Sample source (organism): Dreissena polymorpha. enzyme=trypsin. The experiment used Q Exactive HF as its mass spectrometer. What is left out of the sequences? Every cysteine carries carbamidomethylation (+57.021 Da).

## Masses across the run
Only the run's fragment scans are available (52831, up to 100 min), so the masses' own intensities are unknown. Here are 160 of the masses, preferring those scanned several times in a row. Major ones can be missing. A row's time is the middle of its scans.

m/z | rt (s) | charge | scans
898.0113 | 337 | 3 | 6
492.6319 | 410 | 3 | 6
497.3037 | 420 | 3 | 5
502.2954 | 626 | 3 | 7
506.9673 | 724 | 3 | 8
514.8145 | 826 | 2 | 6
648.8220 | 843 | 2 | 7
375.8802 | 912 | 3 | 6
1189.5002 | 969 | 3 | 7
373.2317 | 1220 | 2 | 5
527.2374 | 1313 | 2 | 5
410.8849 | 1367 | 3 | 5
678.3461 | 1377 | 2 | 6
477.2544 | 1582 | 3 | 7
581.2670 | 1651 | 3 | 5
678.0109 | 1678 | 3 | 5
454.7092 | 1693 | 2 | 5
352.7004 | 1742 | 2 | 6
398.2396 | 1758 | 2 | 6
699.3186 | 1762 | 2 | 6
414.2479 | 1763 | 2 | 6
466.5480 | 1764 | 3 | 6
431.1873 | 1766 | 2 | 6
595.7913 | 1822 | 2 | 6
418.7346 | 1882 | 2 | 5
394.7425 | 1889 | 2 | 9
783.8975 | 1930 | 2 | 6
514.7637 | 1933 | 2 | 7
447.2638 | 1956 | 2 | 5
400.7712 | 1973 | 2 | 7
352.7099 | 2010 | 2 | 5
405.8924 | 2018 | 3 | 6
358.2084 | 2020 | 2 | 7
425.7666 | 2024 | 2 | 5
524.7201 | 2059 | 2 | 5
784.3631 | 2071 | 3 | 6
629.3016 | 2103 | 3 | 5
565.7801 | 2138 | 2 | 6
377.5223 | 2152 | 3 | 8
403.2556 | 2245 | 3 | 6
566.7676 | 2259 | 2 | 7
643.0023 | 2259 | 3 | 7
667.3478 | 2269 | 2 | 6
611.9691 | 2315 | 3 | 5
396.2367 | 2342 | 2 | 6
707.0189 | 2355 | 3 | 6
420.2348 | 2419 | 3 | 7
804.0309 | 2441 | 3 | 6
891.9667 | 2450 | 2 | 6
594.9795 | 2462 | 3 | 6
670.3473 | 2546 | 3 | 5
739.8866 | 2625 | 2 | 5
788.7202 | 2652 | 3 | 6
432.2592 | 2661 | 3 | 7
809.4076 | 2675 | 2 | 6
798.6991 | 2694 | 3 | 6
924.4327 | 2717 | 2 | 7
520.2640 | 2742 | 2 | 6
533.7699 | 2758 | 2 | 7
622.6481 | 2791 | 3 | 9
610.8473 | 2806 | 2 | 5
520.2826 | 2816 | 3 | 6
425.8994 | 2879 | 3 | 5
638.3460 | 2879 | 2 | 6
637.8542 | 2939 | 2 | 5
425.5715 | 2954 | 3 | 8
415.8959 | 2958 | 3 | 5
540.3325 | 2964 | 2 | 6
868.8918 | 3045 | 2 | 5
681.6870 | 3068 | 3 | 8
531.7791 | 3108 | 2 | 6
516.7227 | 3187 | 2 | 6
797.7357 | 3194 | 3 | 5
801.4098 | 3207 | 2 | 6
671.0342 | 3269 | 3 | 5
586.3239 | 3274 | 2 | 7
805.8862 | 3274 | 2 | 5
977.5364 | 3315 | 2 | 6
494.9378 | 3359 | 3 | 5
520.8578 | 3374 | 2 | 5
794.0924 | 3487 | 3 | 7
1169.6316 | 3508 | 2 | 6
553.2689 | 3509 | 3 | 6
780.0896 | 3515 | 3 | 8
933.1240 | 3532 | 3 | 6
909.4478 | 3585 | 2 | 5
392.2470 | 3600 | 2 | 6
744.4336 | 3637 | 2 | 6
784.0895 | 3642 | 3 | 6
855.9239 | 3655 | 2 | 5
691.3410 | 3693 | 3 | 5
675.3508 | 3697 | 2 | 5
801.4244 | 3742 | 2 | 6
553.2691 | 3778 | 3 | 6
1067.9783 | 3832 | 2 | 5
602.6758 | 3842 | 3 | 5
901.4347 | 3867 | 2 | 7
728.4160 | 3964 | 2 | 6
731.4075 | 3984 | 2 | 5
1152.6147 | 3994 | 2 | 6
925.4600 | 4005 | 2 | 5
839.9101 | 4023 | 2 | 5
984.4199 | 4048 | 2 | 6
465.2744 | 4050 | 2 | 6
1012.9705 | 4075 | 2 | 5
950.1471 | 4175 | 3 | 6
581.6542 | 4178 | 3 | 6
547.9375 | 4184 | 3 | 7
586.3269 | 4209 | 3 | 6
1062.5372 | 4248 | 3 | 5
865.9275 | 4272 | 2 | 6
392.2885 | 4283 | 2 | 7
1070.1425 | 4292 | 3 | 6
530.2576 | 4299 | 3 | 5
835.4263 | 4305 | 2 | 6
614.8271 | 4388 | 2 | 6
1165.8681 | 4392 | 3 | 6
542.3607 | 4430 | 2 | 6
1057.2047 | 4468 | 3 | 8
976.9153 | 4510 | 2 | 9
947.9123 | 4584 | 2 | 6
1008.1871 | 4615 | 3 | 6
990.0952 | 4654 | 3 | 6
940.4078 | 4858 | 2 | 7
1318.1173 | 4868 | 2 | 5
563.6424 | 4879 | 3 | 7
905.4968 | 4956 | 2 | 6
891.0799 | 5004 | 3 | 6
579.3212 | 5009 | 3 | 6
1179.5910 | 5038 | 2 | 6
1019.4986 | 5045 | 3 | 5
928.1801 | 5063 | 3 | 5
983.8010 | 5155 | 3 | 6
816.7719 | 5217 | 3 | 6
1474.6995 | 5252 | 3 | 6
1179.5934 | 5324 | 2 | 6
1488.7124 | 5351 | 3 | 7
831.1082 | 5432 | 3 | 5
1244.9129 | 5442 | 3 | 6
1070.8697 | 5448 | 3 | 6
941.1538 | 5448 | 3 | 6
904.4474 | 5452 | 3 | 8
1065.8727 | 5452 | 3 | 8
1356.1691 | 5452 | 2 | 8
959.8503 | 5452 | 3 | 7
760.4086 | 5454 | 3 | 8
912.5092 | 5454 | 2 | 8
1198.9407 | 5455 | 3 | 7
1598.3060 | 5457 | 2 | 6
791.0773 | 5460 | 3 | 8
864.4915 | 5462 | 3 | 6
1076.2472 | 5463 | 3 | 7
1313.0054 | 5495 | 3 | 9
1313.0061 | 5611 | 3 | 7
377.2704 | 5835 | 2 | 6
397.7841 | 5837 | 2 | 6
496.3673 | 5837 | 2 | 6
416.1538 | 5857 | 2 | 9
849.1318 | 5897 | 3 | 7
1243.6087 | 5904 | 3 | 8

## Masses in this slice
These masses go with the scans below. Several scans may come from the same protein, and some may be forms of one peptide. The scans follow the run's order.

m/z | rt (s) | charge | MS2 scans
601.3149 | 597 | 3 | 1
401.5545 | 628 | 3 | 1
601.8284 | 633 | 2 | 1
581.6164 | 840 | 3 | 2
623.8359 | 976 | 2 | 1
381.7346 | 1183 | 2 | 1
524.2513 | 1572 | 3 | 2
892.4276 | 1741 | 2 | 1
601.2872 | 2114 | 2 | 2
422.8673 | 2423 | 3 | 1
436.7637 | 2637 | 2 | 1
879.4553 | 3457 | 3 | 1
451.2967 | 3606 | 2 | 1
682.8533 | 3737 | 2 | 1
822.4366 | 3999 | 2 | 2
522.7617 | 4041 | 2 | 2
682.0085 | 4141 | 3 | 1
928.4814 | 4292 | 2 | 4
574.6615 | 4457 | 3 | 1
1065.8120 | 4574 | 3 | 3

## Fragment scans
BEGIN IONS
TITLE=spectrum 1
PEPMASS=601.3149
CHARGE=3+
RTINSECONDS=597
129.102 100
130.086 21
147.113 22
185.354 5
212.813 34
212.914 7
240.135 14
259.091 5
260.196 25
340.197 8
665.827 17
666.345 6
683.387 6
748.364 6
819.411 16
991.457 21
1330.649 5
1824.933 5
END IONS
Sequence: KQSKPNKGDATEEEIK
Match confidence: very likely
What each peak is: 147.113: y1 +K, 260.196: y2 +I, 819.411: y7, 991.457: y9 +GD, 1330.649: y12 +PNK, 665.827: y12++, 683.387: b6, 129.102: y1-H2O, 130.086: y1-NH3, 240.135: b2-NH3, 259.091: int EE, 340.197: int KPN

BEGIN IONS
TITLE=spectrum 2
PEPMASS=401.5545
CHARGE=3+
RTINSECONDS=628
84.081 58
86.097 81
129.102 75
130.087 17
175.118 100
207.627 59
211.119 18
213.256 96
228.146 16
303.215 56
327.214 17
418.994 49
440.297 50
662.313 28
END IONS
Sequence: ARVITDDEKR
Match confidence: near certain
What each peak is: 175.118: y1 +R, 303.215: y2 +K, 662.313: y5 +DDE, 228.146: b2 +AR, 327.214: b3 +V, 440.297: b4 +I, 207.627: y3-H2O++, 211.119: b2-NH3, 84.081: imm. K-NH3, 86.097: imm. L/I

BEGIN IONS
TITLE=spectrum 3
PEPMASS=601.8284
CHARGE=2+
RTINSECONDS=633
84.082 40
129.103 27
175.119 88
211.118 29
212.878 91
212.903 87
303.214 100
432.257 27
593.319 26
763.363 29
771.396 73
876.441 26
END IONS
Sequence: ARVITDDEKR
Match confidence: near certain
What each peak is: 175.119: y1 +R, 303.214: y2 +K, 432.257: y3 +E, 763.363: y6 +TDD, 876.441: y7 +I, 771.396: b7, 211.118: b2-NH3, 593.319: precursor-NH3++, 84.082: imm. K-NH3

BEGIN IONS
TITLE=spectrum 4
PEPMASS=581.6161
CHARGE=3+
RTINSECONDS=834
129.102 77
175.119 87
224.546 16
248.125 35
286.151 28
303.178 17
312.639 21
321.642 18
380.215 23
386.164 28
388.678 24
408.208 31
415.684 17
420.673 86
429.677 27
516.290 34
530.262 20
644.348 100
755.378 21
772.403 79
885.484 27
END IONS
Sequence: RNHSM(ox)ESLQQNVQR
Match confidence: near certain
What each peak is: 175.119: y1 +R, 303.178: y2 +Q, 516.290: y4 +NV, 644.348: y5 +Q, 772.403: y6 +Q, 885.484: y7 +L, 408.208: b3 +RNH, 248.125: b4++ +S, 321.642: b5++ +M(ox), 386.164: b6++ +E, 429.677: b7++ +S, 286.151: y2-NH3, 755.378: y6-NH3, 312.639: b5-H2O++, 420.673: b7-H2O++, 380.215: a3

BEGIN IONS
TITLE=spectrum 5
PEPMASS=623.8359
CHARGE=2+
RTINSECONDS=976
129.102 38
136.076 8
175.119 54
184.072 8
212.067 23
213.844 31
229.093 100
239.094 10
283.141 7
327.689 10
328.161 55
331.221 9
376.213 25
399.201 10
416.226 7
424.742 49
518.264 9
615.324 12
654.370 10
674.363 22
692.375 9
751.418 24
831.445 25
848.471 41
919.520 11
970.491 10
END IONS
Sequence: NNVAPPPPERR
Match confidence: near certain
What each peak is: 175.119: y1 +R, 331.221: y2 +R, 654.370: y5 +PPE, 327.689: y5++, 751.418: y6 +P, 376.213: y6++, 848.471: y7 +P, 424.742: y7++, 919.520: y8 +A, 229.093: b2 +NN, 328.161: b3 +V, 399.201: b4 +A, 831.445: y7-NH3, 416.226: y7-NH3++, 212.067: b2-NH3, 615.324: precursor-NH3++, 518.264: int PPPPE, 674.363: int PPPPER

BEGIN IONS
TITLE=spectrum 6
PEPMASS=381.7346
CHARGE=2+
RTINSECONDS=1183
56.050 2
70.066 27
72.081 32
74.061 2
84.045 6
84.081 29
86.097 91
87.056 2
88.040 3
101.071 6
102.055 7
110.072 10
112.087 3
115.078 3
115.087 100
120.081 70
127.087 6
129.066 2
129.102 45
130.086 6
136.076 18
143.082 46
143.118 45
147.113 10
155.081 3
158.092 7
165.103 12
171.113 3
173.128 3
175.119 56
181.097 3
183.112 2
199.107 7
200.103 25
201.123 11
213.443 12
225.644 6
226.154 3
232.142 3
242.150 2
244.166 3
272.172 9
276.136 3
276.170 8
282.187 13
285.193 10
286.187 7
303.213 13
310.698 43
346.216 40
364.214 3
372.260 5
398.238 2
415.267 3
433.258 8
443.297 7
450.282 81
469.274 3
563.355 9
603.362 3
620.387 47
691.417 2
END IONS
Sequence: AAGIFKR
Match confidence: near certain
What each peak is: 175.119: y1 +R, 303.213: y2 +K, 450.282: y3 +F, 282.187: y4++ +I, 620.387: y5 +G, 310.698: y5++, 346.216: y6++ +A, 143.082: b2 +AA, 200.103: b3 +G, 158.092: y1-NH3, 286.187: y2-NH3, 433.258: y3-NH3, 603.362: y5-NH3, 115.087: a2, 101.071: int AG-CO, 129.066: int AG, 143.118: int GI-CO, 171.113: int GI, 242.150: int AGI, 276.170: int FK, 84.081: imm. K-NH3, 86.097: imm. L/I, 112.087: imm. R-NH3, 120.081: imm. F

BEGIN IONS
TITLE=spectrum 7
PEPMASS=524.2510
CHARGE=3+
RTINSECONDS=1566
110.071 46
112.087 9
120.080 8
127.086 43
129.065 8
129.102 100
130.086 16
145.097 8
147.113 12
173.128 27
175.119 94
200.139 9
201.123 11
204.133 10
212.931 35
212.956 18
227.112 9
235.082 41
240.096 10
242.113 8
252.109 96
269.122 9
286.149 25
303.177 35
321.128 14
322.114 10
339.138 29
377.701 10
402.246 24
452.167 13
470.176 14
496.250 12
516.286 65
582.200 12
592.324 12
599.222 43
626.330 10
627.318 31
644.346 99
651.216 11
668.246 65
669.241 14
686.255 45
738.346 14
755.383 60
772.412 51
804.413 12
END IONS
Relative to scan 4, this peptide measures about 172.10 Da lighter. Shared peaks include scan 4's y1, y2, y4, y5 and y6.
Sequence: NHSMESLQQNVQR
Match confidence: near certain
What each peak is: 175.119: y1 +R, 303.177: y2 +Q, 402.246: y3 +V, 516.286: y4 +N, 644.346: y5 +Q, 772.412: y6 +Q, 252.109: b2 +NH, 339.138: b3 +S, 470.176: b4 +M, 599.222: b5 +E, 686.255: b6 +S, 286.149: y2-NH3, 627.318: y5-NH3, 755.383: y6-NH3, 235.082: b2-NH3, 321.128: b3-H2O, 322.114: b3-NH3, 452.167: b4-H2O, 582.200: b5-NH3, 668.246: b6-H2O, 173.128: int SL-CO, 201.123: int SL, 110.071: imm. H, 112.087: imm. R-NH3

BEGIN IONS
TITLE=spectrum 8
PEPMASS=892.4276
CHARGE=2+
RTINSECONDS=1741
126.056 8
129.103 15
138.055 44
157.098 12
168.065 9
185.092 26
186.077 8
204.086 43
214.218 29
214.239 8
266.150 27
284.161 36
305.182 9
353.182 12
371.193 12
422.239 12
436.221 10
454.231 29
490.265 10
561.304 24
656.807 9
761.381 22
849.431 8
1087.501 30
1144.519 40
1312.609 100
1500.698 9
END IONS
Sequence: SPVSTPAGPGGDAEAGQSAK
Match confidence: near certain
What each peak is: 305.182: y3 +SAK, 490.265: y5 +GQ, 561.304: y6 +A, 761.381: y8 +AE, 1087.501: y12, 1144.519: y13 +G, 1312.609: y15 +PA, 656.807: y15++, 1500.698: y17 +ST, 185.092: b2 +SP, 284.161: b3 +V, 371.193: b4 +S, 129.103: y1-H2O, 266.150: b3-H2O, 353.182: b4-H2O, 454.231: b5-H2O, 157.098: a2

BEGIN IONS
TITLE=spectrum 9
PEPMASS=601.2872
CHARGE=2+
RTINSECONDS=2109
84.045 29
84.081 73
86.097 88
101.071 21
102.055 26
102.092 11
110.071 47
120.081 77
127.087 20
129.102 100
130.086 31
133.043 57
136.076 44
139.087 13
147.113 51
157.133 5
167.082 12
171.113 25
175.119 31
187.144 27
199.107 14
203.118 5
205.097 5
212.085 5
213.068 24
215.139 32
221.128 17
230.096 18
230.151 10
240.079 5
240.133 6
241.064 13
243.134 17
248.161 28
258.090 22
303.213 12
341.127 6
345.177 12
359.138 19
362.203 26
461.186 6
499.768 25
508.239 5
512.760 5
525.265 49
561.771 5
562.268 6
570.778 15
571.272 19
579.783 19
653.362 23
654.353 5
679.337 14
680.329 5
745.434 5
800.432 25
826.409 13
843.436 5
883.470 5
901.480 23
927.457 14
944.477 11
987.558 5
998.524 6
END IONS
Sequence: (carb)-CPTFKYNTK
Match confidence: long shot
Could also be: CPTFK(carb)YNTK (long shot)
What each peak is (first sequence): 147.113: y1 +K, 248.161: y2 +T, 362.203: y3 +N, 525.265: y4 +Y, 653.362: y5 +K, 800.432: y6 +F, 901.480: y7 +T, 998.524: y8 +P, 499.768: y8++, 129.102: y1-H2O, 130.086: y1-NH3, 230.151: y2-H2O, 345.177: y3-NH3, 508.239: y4-NH3, 883.470: y7-H2O, 84.081: imm. K-NH3, 120.081: imm. F, 133.043: imm. C(cam), 136.076: imm. Y

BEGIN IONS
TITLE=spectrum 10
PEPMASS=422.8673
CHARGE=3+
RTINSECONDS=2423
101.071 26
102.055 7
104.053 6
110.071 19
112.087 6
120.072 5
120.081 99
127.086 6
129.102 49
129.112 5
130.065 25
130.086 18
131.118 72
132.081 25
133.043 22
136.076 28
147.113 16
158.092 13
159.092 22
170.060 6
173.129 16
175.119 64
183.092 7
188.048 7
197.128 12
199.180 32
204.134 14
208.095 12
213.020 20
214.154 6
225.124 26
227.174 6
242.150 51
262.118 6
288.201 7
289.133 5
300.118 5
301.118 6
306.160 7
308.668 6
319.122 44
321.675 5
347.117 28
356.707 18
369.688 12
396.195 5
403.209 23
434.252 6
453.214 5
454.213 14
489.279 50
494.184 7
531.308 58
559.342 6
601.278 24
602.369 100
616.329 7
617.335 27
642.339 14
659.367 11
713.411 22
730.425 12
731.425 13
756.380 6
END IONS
Sequence: CWFNQPMRK
Match confidence: near certain
What each peak is: 147.113: y1 +K, 434.252: y3 +MR, 531.308: y4 +P, 659.367: y5 +Q, 347.117: b2 +CW, 494.184: b3 +F, 129.102: y1-H2O, 130.086: y1-NH3, 642.339: y5-NH3, 321.675: y5-NH3++, 756.380: y6-NH3, 133.043: a1, 319.122: a2, 101.071: imm. Q, 104.053: imm. M, 112.087: imm. R-NH3, 120.081: imm. F, 129.112: imm. R, 159.092: imm. W

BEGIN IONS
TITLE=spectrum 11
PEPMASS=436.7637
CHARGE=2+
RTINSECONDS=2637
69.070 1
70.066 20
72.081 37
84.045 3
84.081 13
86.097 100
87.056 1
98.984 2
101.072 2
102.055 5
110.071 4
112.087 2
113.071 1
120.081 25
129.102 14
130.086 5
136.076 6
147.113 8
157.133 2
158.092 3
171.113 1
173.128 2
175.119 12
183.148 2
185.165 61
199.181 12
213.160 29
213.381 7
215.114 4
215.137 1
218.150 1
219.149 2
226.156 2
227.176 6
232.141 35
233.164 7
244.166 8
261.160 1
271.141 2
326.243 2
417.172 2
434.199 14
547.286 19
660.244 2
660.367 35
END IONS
Sequence: VILISDGR
Match confidence: very likely
What each peak is: 175.119: y1 +R, 232.141: y2 +G, 434.199: y4 +SD, 547.286: y5 +I, 660.367: y6 +L, 213.160: b2 +VI, 326.243: b3 +L, 158.092: y1-NH3, 215.114: y2-NH3, 417.172: y4-NH3, 185.165: a2, 199.181: int IL-CO, 227.176: int IL, 72.081: imm. V, 86.097: imm. L/I, 112.087: imm. R-NH3

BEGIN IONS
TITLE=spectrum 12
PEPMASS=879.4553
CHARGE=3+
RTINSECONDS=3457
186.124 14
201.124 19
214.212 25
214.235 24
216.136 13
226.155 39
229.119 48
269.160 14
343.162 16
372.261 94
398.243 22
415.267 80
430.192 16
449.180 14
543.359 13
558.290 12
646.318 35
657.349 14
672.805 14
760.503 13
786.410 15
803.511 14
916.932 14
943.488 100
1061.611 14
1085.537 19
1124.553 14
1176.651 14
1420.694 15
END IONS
Sequence: none found

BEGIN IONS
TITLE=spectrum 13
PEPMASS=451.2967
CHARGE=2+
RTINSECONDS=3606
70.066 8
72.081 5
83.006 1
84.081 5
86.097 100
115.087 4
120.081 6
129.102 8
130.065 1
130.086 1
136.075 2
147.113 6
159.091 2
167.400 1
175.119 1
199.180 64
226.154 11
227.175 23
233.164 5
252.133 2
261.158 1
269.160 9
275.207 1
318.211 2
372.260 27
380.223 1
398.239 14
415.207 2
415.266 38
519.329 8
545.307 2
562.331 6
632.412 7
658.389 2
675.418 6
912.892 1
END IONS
Sequence: LILFPK(carb)K
Match confidence: very likely
What each peak is: 147.113: y1 +K, 318.211: y2 +K(carb), 415.266: y3 +P, 562.331: y4 +F, 675.418: y5 +L, 227.175: b2 +LI, 129.102: y1-H2O, 130.086: y1-NH3, 398.239: y3-NH3, 545.307: y4-NH3, 658.389: y5-NH3, 199.180: a2, 233.164: int LF-CO, 261.158: int LF, 269.160: int PK(carb), 70.066: imm. P, 84.081: imm. K-NH3, 86.097: imm. L/I, 120.081: imm. F

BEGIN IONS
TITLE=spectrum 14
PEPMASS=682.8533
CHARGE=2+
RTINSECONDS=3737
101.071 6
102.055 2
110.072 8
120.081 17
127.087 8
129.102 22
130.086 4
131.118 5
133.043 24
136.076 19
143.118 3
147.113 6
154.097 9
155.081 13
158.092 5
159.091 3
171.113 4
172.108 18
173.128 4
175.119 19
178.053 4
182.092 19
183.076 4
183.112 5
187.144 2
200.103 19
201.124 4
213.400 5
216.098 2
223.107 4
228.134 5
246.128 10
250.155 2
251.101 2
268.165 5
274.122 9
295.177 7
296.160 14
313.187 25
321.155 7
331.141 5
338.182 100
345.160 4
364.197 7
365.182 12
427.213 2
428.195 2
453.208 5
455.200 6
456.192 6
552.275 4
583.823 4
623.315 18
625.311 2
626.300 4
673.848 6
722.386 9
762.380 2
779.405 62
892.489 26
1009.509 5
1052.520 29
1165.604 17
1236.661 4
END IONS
Sequence: QALCIGVAVDYR
Match confidence: near certain
What each peak is: 175.119: y1 +R, 338.182: y2 +Y, 453.208: y3 +D, 552.275: y4 +V, 623.315: y5 +A, 722.386: y6 +V, 779.405: y7 +G, 892.489: y8 +I, 1052.520: y9 +C, 1165.604: y10 +L, 200.103: b2 +QA, 313.187: b3 +L, 158.092: y1-NH3, 321.155: y2-NH3, 762.380: y7-NH3, 182.092: b2-H2O, 183.076: b2-NH3, 295.177: b3-H2O, 296.160: b3-NH3, 456.192: b4-NH3, 625.311: b6-H2O, 626.300: b6-NH3, 1009.509: b10-H2O, 101.071: a1, 172.108: a2, 673.848: precursor-H2O++, 143.118: int IG-CO, 171.113: int IG, 228.134: int GVA, 246.128: int LC-CO, 274.122: int LC, 331.141: int CIG, 345.160: int ALC, 133.043: imm. C(cam), 136.076: imm. Y

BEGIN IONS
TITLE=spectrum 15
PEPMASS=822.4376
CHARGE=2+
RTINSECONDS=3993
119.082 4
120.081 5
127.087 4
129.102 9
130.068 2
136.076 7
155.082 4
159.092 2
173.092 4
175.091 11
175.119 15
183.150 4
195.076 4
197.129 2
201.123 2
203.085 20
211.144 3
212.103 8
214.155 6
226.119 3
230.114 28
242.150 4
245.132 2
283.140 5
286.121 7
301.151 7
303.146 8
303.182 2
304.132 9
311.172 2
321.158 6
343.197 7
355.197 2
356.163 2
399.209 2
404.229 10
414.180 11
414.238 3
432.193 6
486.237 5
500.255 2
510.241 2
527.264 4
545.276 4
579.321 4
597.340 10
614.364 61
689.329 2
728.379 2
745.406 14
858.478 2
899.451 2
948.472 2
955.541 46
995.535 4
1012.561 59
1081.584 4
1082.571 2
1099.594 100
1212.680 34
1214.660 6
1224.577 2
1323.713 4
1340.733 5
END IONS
Sequence: MATQLSGPLMPITQR
Match confidence: near certain
What each peak is: 175.119: y1 +R, 303.182: y2 +Q, 404.229: y3 +T, 614.364: y5 +PI, 745.406: y6 +M, 858.478: y7 +L, 955.541: y8 +P, 1012.561: y9 +G, 1099.594: y10 +S, 1212.680: y11 +L, 1340.733: y12 +Q, 203.085: b2 +MA, 304.132: b3 +T, 432.193: b4 +Q, 545.276: b5 +L, 689.329: b7 +SG, 597.340: y5-NH3, 728.379: y6-NH3, 995.535: y9-NH3, 1081.584: y10-H2O, 1082.571: y10-NH3, 1323.713: y12-NH3, 286.121: b3-H2O, 414.180: b4-H2O, 527.264: b5-H2O, 175.091: a2, 127.087: int GP-CO, 155.082: int GP, 173.092: int AT, 183.150: int PL-CO, 201.123: int LS, 211.144: int PL, 212.103: int TQ-H2O, 214.155: int QL-CO, 230.114: int TQ, 242.150: int QL, 245.132: int LM, 283.140: int ATQ-H2O, 301.151: int ATQ, 343.197: int TQL, 355.197: int LSGP, 399.209: int GPLM, 414.238: int ATQL

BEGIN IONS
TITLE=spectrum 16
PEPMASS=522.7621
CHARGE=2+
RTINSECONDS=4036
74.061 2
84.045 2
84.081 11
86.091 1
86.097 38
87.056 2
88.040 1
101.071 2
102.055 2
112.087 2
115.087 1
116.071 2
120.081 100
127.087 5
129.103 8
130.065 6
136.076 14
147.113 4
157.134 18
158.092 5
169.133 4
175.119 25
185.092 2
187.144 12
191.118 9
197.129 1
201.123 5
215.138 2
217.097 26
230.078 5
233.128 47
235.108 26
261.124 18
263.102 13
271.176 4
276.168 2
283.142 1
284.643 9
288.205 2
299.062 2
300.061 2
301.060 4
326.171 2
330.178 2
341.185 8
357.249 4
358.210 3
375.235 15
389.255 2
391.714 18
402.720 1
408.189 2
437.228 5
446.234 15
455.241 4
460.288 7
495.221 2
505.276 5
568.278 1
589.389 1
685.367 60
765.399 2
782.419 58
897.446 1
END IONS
Sequence: FDPYFSLR
Match confidence: near certain
What each peak is: 175.119: y1 +R, 288.205: y2 +L, 375.235: y3 +S, 685.367: y5 +YF, 782.419: y6 +P, 391.714: y6++, 897.446: y7 +D, 263.102: b2 +FD, 158.092: y1-NH3, 271.176: y2-NH3, 358.210: y3-NH3, 505.276: y4-NH3, 765.399: y6-NH3, 235.108: a2, 201.123: int SL, 233.128: int PY-CO, 261.124: int PY, 408.189: int PYF, 495.221: int PYFS, 86.097: imm. L/I, 88.040: imm. D, 112.087: imm. R-NH3, 120.081: imm. F, 136.076: imm. Y

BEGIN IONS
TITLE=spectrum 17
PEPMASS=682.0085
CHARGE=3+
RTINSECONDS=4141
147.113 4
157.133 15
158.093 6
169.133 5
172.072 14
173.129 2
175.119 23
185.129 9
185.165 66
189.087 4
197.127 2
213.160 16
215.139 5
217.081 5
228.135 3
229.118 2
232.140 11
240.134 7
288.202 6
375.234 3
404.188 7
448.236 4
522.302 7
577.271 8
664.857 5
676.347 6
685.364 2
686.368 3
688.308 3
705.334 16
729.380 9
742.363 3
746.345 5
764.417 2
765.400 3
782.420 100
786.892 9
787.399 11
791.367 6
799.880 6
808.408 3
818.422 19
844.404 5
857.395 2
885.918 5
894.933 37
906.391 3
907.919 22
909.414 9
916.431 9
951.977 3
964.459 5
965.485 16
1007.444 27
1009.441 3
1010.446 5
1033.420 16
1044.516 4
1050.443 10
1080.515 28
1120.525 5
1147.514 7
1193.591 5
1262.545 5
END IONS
Sequence: none found

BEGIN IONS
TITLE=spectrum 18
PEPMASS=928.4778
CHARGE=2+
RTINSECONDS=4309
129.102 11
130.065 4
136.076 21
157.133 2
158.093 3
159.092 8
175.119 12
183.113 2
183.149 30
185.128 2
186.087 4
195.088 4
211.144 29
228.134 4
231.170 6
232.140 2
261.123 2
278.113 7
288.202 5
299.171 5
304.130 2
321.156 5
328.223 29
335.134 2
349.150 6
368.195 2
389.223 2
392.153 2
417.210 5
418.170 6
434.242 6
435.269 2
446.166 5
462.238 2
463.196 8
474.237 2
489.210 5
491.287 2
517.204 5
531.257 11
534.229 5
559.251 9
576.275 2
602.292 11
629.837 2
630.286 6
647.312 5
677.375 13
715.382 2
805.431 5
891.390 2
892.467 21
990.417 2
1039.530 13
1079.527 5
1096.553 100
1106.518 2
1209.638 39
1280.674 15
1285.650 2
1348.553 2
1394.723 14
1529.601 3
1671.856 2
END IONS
Sequence: LAGGYNAIGFSQGGQFLR
Match confidence: near certain
What each peak is: 175.119: y1 +R, 288.202: y2 +L, 435.269: y3 +F, 677.375: y6 +GGQ, 805.431: y7 +Q, 892.467: y8 +S, 1039.530: y9 +F, 1096.553: y10 +G, 1209.638: y11 +I, 1280.674: y12 +A, 1394.723: y13 +N, 185.128: b2 +LA, 299.171: b4 +GG, 462.238: b5 +Y, 576.275: b6 +N, 647.312: b7 +A, 158.093: y1-NH3, 1079.527: y10-NH3, 559.251: b6-NH3, 630.286: b7-NH3, 157.133: a2, 434.242: a5, 186.087: int NA, 278.113: int YN, 335.134: int GYN, 349.150: int YNA, 392.153: int GGYN, 136.076: imm. Y

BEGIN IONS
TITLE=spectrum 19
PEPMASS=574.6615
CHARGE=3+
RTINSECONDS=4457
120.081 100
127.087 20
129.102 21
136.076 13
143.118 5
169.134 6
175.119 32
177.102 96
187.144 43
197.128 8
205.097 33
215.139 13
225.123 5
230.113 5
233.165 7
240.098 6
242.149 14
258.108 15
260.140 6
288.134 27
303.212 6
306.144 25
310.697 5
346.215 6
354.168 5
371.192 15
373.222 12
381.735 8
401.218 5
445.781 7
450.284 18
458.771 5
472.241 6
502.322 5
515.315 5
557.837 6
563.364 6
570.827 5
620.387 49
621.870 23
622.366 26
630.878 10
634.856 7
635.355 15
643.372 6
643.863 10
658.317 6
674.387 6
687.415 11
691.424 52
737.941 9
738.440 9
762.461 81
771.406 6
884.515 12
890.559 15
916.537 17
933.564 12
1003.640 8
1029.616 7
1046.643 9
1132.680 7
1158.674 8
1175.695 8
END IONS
Sequence: not identified

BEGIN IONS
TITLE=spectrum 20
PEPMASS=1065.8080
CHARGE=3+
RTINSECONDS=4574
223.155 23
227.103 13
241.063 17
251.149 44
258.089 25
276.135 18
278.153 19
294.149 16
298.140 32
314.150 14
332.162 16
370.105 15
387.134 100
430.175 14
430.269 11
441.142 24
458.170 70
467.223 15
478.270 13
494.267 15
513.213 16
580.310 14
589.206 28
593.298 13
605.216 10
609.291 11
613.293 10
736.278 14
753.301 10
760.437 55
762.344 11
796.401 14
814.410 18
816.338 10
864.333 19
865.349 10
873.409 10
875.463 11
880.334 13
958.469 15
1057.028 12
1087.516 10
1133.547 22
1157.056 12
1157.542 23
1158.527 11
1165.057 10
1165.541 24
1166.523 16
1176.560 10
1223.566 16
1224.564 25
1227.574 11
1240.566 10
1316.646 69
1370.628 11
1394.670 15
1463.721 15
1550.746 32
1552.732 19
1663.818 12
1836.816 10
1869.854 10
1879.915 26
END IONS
Sequence: CPESMFQPSFLGMESAGIHETTYTSIM(ox)K
Match confidence: long shot
Could also be: CPESMFQPSFLGM(ox)ESAGIHETTYTSIMK (long shot)
What each peak is (first sequence): 294.149: y2 +M(ox)K, 494.267: y4 +SI, 1158.527: y21++, 258.089: b2 +CP, 387.134: b3 +E, 605.216: b5 +SM, 880.334: b7 +FQ, 276.135: y2-H2O, 430.269: y4-CH4SO

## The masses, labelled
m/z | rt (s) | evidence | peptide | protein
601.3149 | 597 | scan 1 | KQSKPNKGDATEEEIK | 60S ribosomal protein L13 (A0A9D4IKG3)
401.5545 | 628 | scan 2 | ARVITDDEKR | 60S ribosomal protein L13 (A0A9D4IKG3)
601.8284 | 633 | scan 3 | ARVITDDEKR | 60S ribosomal protein L13 (A0A9D4IKG3)
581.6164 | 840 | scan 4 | RNHSM(ox)ESLQQNVQR | 60S ribosomal protein L13 (A0A9D4IKG3)
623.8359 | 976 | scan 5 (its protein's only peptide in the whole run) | NNVAPPPPERR | Uncharacterized protein (A0A9D4HGL0) (rests on one peptide)
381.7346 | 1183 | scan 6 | AAGIFKR | 60S ribosomal protein L13 (A0A9D4IKG3)
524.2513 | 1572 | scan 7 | NHSMESLQQNVQR | 60S ribosomal protein L13 (A0A9D4IKG3)
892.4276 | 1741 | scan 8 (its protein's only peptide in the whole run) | SPVSTPAGPGGDAEAGQSAK | peptidylprolyl isomerase (A0A9D4KHZ7) (rests on one peptide)
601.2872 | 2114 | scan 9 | (carb)-CPTFKYNTK (only a guess) | 60S ribosomal protein L13 (A0A9D4IKG3), if the peptide is right
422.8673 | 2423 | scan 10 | CWFNQPMRK | 60S ribosomal protein L13 (A0A9D4IKG3)
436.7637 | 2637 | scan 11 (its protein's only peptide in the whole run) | VILISDGR | VWFA domain-containing protein (A0A9D4KIA2) (rests on one peptide)
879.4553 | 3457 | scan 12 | unknown | -
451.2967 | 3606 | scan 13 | LILFPK(carb)K | 60S ribosomal protein L13 (A0A9D4IKG3)
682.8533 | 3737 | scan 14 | QALCIGVAVDYR | 60S ribosomal protein L13 (A0A9D4IKG3)
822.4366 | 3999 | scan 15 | MATQLSGPLMPITQR | 60S ribosomal protein L13 (A0A9D4IKG3)
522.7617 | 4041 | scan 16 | FDPYFSLR | 60S ribosomal protein L13 (A0A9D4IKG3)
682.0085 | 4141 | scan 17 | unknown | -
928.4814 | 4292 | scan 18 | LAGGYNAIGFSQGGQFLR | Palmitoyl-protein thioesterase 1 (A0A9D3YHP5)
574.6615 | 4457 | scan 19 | unknown | -
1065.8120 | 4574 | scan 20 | CPESMFQPSFLGMESAGIHETTYTSIM(ox)K (only a guess) | -

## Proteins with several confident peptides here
- Scans 1, 2, 3, 4, 6, 7, 10, 13, 14, 15 and 16: 10 peptides of 60S ribosomal protein L13 (DPMN_177720, A0A9D4IKG3). These scans cover residues 24-32, 83-101, 103-116, 124-160 and 166-183 of its 219 residues. Scan 9 may belong here too.